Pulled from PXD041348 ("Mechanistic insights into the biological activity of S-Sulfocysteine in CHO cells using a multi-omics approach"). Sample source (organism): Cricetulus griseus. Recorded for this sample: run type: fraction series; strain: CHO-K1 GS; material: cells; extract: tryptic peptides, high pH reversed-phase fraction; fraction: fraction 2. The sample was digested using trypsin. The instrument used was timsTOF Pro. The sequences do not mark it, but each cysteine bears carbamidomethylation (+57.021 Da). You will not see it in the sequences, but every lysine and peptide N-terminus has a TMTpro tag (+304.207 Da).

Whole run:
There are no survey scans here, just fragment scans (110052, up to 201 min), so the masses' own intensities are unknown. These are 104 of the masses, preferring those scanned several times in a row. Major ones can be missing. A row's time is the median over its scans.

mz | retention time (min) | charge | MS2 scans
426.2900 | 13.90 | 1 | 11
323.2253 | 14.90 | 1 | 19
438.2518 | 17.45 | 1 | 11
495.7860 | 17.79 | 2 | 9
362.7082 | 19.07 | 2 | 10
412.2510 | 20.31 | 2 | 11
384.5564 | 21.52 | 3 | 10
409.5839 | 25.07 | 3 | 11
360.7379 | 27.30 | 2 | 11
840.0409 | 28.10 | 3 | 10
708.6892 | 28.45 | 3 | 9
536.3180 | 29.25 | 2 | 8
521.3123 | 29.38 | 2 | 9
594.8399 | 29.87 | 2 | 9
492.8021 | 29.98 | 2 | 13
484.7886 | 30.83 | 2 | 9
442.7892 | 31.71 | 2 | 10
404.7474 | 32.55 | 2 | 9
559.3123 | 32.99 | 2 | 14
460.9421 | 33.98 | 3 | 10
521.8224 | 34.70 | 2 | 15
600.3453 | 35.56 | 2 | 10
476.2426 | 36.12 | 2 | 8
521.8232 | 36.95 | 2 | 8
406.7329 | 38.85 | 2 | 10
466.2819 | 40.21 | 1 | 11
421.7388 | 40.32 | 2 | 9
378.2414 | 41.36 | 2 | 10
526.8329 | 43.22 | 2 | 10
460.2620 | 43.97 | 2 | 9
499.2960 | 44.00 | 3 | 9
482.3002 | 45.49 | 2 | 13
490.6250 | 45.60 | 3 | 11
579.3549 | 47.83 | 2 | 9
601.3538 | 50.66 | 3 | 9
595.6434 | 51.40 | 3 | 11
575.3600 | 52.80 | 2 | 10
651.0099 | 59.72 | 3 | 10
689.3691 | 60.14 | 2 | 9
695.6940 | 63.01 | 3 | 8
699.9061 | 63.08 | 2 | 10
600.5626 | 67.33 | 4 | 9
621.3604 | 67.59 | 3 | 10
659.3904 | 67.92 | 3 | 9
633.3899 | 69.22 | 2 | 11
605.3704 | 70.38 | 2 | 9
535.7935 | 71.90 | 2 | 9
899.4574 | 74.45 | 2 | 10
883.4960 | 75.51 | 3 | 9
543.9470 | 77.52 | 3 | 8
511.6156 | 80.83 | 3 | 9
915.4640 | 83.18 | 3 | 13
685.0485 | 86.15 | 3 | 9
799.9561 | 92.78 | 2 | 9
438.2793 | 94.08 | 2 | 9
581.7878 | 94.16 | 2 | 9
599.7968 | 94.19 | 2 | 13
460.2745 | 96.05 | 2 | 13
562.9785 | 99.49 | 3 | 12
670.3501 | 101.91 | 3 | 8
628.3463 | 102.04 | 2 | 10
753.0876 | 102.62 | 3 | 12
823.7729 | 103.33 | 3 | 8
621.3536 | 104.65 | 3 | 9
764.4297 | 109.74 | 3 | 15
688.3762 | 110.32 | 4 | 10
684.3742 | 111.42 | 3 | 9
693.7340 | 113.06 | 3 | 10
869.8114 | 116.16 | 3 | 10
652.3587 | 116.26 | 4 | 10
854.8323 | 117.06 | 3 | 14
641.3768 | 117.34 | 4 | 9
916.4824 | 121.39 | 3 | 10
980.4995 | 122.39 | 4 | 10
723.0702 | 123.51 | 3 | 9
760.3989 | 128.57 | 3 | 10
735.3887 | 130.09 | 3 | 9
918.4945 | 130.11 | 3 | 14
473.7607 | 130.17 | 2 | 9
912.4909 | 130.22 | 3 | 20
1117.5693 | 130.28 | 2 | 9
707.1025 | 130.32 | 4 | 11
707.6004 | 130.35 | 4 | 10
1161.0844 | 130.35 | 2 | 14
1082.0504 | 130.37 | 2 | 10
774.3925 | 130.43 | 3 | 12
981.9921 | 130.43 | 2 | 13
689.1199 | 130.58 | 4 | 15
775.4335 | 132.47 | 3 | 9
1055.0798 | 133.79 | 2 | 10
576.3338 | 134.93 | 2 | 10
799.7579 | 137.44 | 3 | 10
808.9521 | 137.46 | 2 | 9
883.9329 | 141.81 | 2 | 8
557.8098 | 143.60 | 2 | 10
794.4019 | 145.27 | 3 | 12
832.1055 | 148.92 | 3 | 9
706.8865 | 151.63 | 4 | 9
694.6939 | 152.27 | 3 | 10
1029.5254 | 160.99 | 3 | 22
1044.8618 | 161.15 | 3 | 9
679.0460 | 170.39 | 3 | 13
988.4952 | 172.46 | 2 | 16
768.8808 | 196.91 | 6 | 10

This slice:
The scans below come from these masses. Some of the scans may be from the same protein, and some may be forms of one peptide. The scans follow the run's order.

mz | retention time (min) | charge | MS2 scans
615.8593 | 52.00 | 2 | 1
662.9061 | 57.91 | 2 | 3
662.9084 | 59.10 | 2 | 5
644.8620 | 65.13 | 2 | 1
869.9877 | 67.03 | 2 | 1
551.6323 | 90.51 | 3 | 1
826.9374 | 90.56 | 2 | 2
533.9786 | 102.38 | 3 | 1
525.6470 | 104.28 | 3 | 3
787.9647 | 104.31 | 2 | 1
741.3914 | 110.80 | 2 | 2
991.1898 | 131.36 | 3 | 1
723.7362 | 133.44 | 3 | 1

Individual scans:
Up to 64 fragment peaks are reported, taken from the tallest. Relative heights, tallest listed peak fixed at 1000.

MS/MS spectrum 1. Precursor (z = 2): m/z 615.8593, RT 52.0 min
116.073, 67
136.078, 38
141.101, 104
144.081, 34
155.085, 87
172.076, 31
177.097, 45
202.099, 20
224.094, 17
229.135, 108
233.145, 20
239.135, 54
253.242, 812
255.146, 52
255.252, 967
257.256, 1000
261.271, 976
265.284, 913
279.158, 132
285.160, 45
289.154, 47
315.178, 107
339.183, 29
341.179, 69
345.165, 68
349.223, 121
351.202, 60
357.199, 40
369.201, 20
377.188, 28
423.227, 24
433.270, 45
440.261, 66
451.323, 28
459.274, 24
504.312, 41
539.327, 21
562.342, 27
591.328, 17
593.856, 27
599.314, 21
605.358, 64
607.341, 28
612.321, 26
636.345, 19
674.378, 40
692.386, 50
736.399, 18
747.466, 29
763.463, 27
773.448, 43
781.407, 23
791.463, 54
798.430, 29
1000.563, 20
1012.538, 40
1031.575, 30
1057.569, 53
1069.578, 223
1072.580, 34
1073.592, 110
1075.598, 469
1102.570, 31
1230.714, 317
Labelled peaks: 255.15 -> y2-NH3 | 423.23 -> y4-NH3 | 433.27 -> b2 | 440.26 -> y4 | 504.31 -> b3 | 539.33 -> y5 | 605.36 -> b4 | 607.34 -> prec-NH3^2 | 674.38 -> b5-H2O | 692.39 -> b5 | 763.46 -> a6 | 773.45 -> b6-H2O | 781.41 -> y8-NH3 | 791.46 -> b6 | 1230.71 -> prec
Assignment: GAATSVPAPR, probability 90%

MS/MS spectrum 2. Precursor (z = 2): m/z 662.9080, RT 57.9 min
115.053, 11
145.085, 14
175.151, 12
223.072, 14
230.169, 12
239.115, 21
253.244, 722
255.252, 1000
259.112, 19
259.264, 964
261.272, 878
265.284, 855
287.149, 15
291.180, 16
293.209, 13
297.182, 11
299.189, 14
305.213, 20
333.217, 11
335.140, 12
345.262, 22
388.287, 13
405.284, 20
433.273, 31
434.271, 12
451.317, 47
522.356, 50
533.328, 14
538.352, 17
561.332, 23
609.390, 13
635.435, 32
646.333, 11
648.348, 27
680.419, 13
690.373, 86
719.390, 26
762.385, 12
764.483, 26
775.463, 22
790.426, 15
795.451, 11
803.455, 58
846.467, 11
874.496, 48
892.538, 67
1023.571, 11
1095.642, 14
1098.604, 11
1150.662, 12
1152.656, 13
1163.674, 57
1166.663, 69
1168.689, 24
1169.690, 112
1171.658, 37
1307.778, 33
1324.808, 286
Labelled peaks: 305.21 -> intact tag | 405.28 -> a1 | 433.27 -> b1 | 451.32 -> y1 | 522.36 -> y2 | 635.44 -> y3 | 690.37 -> b4 | 775.46 -> a5 | 803.46 -> b5 | 874.50 -> b6 | 892.54 -> y6 | 1324.81 -> prec
Assignment: QAEGIAK, probability 50%; or QAGELAK, probability 5%; or QAGEALK, probability 5%

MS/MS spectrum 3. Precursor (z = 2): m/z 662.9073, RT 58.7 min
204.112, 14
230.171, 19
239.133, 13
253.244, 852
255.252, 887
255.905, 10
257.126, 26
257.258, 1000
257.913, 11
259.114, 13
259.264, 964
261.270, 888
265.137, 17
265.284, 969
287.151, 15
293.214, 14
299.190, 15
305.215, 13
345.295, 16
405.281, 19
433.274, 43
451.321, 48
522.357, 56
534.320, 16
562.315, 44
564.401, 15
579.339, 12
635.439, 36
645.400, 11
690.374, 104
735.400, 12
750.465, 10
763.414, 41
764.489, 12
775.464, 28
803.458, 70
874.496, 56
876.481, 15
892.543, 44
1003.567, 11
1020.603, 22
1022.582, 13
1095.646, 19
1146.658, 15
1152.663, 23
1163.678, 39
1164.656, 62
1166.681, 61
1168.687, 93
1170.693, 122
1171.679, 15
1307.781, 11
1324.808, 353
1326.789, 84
Labelled peaks: 305.22 -> intact tag | 405.28 -> a1 | 433.27 -> b1 | 451.32 -> y1 | 522.36 -> y2 | 635.44 -> y3 | 690.37 -> b4 | 775.46 -> a5 | 803.46 -> b5 | 874.50 -> b6 | 892.54 -> y6 | 1324.81 -> prec
Assignment: QAEGIAK, probability 55%

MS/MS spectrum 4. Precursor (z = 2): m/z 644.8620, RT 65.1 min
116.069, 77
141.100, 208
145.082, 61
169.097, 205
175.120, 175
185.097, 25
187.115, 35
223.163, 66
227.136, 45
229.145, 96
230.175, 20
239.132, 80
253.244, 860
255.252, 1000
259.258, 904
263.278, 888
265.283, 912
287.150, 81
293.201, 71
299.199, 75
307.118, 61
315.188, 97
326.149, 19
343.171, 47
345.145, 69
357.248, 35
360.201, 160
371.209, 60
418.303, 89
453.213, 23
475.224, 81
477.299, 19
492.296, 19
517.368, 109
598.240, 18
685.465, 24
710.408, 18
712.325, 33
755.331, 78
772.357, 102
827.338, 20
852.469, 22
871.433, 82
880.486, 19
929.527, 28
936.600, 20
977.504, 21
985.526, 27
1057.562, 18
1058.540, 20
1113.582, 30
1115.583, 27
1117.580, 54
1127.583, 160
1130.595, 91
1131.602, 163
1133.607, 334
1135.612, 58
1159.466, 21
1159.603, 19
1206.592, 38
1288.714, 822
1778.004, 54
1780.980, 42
Labelled peaks: 175.12 -> y1 | 343.17 -> y3-NH3 | 360.20 -> y3 | 418.30 -> b1 | 475.22 -> y4 | 517.37 -> b2 | 685.47 -> b4 | 755.33 -> y7-NH3 | 772.36 -> y7 | 871.43 -> y8 | 929.53 -> b6
Assignment: LVPAEDGQR, probability 90%

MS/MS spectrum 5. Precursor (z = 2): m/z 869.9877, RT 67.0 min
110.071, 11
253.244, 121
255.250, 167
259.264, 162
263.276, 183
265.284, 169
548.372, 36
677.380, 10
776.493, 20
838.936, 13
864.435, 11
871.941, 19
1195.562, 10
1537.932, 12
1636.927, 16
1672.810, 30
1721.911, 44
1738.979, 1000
Labelled peaks: 548.37 -> y2 | 776.49 -> y4 | 864.44 -> b5 | 1738.98 -> prec
Assignment: QNESTVVEPK, probability 60%

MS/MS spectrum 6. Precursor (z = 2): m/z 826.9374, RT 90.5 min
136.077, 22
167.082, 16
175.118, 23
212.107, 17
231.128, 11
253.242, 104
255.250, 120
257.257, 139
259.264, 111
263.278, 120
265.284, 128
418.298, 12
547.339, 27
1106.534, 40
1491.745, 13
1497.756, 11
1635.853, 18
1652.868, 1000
Labelled peaks: 136.08 -> Y immonium | 175.12 -> y1 | 418.30 -> b1 | 547.34 -> b2 | 1106.53 -> y9 | 1652.87 -> prec
Assignment: LEPNVQAQMYR, probability 85%

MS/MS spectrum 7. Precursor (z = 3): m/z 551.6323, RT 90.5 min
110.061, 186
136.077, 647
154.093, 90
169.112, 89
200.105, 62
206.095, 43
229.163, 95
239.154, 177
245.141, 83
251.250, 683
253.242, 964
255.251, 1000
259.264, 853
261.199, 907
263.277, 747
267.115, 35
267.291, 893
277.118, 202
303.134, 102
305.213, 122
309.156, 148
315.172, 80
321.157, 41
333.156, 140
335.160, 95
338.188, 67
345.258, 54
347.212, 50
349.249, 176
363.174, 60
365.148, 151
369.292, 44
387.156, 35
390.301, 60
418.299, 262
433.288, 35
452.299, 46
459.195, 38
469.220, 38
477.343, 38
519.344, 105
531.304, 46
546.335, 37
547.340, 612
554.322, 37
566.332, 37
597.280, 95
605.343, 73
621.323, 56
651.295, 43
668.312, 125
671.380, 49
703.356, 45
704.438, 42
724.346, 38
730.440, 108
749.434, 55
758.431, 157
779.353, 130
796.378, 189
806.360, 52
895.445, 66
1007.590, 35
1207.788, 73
Labelled peaks: 136.08 -> Y immonium | 305.21 -> intact tag | 321.16 -> y2-NH3 | 338.19 -> y2 | 390.30 -> a1 | 418.30 -> b1 | 469.22 -> y3 | 519.34 -> a2 | 547.34 -> b2 | 597.28 -> y4 | 651.30 -> y5-NH3 | 668.31 -> y5 | 730.44 -> a4 | 758.43 -> b4 | 779.35 -> y6-NH3 | 796.38 -> y6 | 895.45 -> y7
Assignment: LEPNVQAQMYR, probability 99%

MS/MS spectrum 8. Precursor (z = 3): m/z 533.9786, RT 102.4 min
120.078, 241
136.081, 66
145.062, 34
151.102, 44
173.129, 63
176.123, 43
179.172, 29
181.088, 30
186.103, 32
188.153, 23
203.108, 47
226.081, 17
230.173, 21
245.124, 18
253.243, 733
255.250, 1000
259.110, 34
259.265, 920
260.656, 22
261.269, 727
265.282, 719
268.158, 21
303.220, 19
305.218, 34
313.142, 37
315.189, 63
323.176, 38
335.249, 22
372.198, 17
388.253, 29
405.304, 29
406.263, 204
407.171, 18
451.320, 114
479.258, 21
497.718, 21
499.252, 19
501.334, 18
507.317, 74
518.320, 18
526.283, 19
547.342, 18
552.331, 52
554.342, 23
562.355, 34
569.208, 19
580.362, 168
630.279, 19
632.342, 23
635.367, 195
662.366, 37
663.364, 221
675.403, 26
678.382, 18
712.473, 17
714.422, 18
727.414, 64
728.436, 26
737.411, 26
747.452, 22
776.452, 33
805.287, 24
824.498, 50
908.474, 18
Labelled peaks: 406.26 -> b1 | 451.32 -> y1 | 507.32 -> a2 | 562.36 -> y2-H2O | 580.36 -> y2 | 635.37 -> a3 | 663.36 -> b3 | 776.45 -> b4
Assignment: TEQLPFEK, probability 99%

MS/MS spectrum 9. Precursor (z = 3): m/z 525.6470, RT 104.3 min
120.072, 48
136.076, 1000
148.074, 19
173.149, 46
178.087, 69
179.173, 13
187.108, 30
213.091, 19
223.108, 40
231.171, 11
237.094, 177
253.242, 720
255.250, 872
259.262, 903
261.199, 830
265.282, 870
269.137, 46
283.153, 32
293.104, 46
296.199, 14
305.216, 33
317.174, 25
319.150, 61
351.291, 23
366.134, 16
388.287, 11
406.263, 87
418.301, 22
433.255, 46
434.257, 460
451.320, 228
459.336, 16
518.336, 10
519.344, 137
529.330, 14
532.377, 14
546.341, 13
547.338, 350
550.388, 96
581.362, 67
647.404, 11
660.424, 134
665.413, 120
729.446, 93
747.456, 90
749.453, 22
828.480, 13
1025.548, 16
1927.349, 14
Labelled peaks: 136.08 -> Y immonium | 305.22 -> intact tag | 406.26 -> a1 | 434.26 -> b1 | 451.32 -> y1 | 519.34 -> a2 | 529.33 -> b2-H2O | 532.38 -> y2-H2O | 547.34 -> b2 | 550.39 -> y2 | 647.40 -> y3-H2O | 660.42 -> b3 | 665.41 -> y3 | 729.45 -> b4-H2O | 747.46 -> b4 | 828.48 -> y4 | 1025.55 -> b6
Assignment: EIISYDVK, probability 99%

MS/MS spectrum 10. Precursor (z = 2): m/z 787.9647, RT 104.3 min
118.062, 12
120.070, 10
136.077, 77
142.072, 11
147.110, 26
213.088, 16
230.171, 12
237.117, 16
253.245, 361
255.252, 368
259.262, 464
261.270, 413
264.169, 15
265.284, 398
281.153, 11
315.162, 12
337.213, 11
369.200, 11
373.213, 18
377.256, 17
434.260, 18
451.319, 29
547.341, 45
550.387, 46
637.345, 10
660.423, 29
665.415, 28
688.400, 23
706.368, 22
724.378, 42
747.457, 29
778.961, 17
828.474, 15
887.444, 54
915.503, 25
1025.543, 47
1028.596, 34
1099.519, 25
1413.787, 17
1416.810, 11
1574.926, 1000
The same neutral mass as scan 9, at another charge and at about the same time. The peaks in common include scan 9's b2, b3, b4, b6, y1, y2, y3 and y4.
Labelled peaks: 136.08 -> Y immonium | 434.26 -> b1 | 451.32 -> y1 | 547.34 -> b2 | 550.39 -> y2 | 660.42 -> b3 | 665.42 -> y3 | 747.46 -> b4 | 778.96 -> prec-H2O^2 | 828.47 -> y4 | 915.50 -> y5 | 1025.54 -> b6 | 1028.60 -> y6 | 1574.93 -> prec
Assignment: EIISYDVK, probability 90%

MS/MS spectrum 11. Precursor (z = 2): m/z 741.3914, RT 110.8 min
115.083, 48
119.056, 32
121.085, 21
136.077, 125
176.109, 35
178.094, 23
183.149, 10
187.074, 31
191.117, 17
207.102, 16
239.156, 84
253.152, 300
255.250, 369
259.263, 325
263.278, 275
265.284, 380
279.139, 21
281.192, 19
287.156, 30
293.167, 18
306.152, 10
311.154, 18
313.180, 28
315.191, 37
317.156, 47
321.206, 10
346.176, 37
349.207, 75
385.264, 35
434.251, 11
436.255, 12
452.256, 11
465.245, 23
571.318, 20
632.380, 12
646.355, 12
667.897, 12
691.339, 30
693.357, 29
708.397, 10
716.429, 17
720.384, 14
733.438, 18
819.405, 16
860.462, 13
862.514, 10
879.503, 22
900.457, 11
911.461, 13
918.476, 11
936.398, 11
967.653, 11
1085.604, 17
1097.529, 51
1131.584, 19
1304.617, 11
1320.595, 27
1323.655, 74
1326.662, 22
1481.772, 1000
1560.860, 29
Labelled peaks: 436.26 -> b1 | 571.32 -> y5 | 693.36 -> b4 | 860.46 -> y8 | 911.46 -> b6 | 1097.53 -> b8 | 1481.77 -> prec
Assignment: MGEAFAADIPR, probability 60%

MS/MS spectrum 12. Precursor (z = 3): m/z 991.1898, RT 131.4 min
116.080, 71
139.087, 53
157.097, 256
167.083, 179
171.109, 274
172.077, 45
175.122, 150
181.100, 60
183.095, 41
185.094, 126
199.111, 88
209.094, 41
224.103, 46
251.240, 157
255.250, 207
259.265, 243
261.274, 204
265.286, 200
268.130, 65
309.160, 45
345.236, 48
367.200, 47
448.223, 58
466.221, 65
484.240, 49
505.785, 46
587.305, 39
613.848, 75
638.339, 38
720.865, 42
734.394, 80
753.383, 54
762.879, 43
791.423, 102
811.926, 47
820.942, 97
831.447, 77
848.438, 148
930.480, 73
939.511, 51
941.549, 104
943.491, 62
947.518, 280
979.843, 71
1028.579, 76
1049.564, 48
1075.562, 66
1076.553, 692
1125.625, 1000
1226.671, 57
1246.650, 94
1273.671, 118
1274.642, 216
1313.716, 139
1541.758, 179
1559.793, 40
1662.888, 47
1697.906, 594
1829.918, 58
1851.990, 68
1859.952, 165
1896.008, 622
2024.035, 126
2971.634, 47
Labelled peaks: 157.10 -> int(GV) | 167.08 -> int(PS-H2O) | 175.12 -> y1 | 185.09 -> int(PS) | 484.24 -> int(PTPST) | 505.79 -> y10-H2O^2 | 613.85 -> y12^2 | 734.39 -> b4 | 791.42 -> b5 | 848.44 -> b6 | 930.48 -> b7-NH3 | 939.51 -> y19-H2O^2 | 941.55 -> y9 | 947.52 -> b7 | 1028.58 -> y10 | 1076.55 -> b8 | 1125.63 -> y11 | 1226.67 -> y12 | 1274.64 -> b10 | 1313.72 -> y13 | 1541.76 -> b13-H2O | 1559.79 -> b13 | 1697.91 -> y17 | 1829.92 -> b16-NH3 | 1896.01 -> y19
Assignment: SDINGGVEPTPSTVSTPSPSADLLGLR, probability 99%

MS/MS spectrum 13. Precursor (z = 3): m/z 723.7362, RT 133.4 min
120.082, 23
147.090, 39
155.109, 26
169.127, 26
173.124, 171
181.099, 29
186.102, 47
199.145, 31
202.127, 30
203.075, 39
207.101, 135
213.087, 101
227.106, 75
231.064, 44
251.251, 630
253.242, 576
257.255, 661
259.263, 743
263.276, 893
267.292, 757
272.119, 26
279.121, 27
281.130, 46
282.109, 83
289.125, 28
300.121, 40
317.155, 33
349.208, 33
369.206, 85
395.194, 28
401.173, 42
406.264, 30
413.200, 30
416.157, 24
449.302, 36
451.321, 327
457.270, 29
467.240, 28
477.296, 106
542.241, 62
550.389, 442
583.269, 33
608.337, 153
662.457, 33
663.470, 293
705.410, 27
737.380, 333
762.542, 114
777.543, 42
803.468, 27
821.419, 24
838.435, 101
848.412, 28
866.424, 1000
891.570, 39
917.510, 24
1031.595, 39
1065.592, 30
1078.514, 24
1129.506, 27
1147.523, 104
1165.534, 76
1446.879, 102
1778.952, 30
Labelled peaks: 282.11 -> int(PDS-H2O) | 300.12 -> int(PDS) | 406.26 -> b1 | 413.20 -> int(PDSL) | 449.30 -> a2 | 451.32 -> y1 | 477.30 -> b2 | 542.24 -> int(PDSLE) | 550.39 -> y2 | 608.34 -> b3 | 663.47 -> y3 | 737.38 -> b4 | 762.54 -> y4 | 838.44 -> y12-NH3^2 | 848.41 -> b5-H2O | 866.42 -> b5 | 891.57 -> y5 | 1078.51 -> b7 | 1147.52 -> b8-H2O | 1165.53 -> b8
Assignment: TAMEEPDSLEVLVK, probability 99%

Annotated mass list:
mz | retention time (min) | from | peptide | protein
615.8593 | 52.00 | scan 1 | GAATSVPAPR | N-acylneuraminate cytidylyltransferase (A0A8C2MX34)
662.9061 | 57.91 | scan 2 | QAEGIAK (only a guess) | -
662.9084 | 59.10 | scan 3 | QAEGIAK (uncertain) | -
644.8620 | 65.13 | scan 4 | LVPAEDGQR | Ras-related protein Rab-3 (A0A9J7FSM1)
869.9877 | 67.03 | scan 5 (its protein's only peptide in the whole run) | QNESTVVEPK (uncertain) | Nipbl, if the peptide is right (rests on one peptide)
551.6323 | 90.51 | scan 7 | LEPNVQAQMYR | Ap2a1
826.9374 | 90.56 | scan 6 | LEPNVQAQMYR | Ap2a1
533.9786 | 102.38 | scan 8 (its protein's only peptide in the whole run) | TEQLPFEK | Fc receptor-like A-like isoform 1 (A0A061I3E4) (rests on one peptide)
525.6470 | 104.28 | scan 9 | EIISYDVK | N-acylneuraminate cytidylyltransferase (A0A8C2MX34)
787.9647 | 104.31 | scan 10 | EIISYDVK | N-acylneuraminate cytidylyltransferase (A0A8C2MX34)
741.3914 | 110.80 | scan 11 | MGEAFAADIPR (uncertain) | Ap2a1, if the peptide is right
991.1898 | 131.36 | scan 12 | SDINGGVEPTPSTVSTPSPSADLLGLR | Ap2a1
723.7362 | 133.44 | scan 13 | TAMEEPDSLEVLVK | Bag6

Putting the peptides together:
- Scans 1, 9 and 10: 2 peptides of N-acylneuraminate cytidylyltransferase (A0A8C2MX34). These scans cover residues 7-16 and 297-304 of its 437 residues.
- Scans 6, 7 and 12: 2 peptides of AP-2 complex subunit alpha (Ap2a1, A0A8C2QD33). These scans cover residues 638-664 and 945-955 of its 977 residues. Scan 11 may belong here too.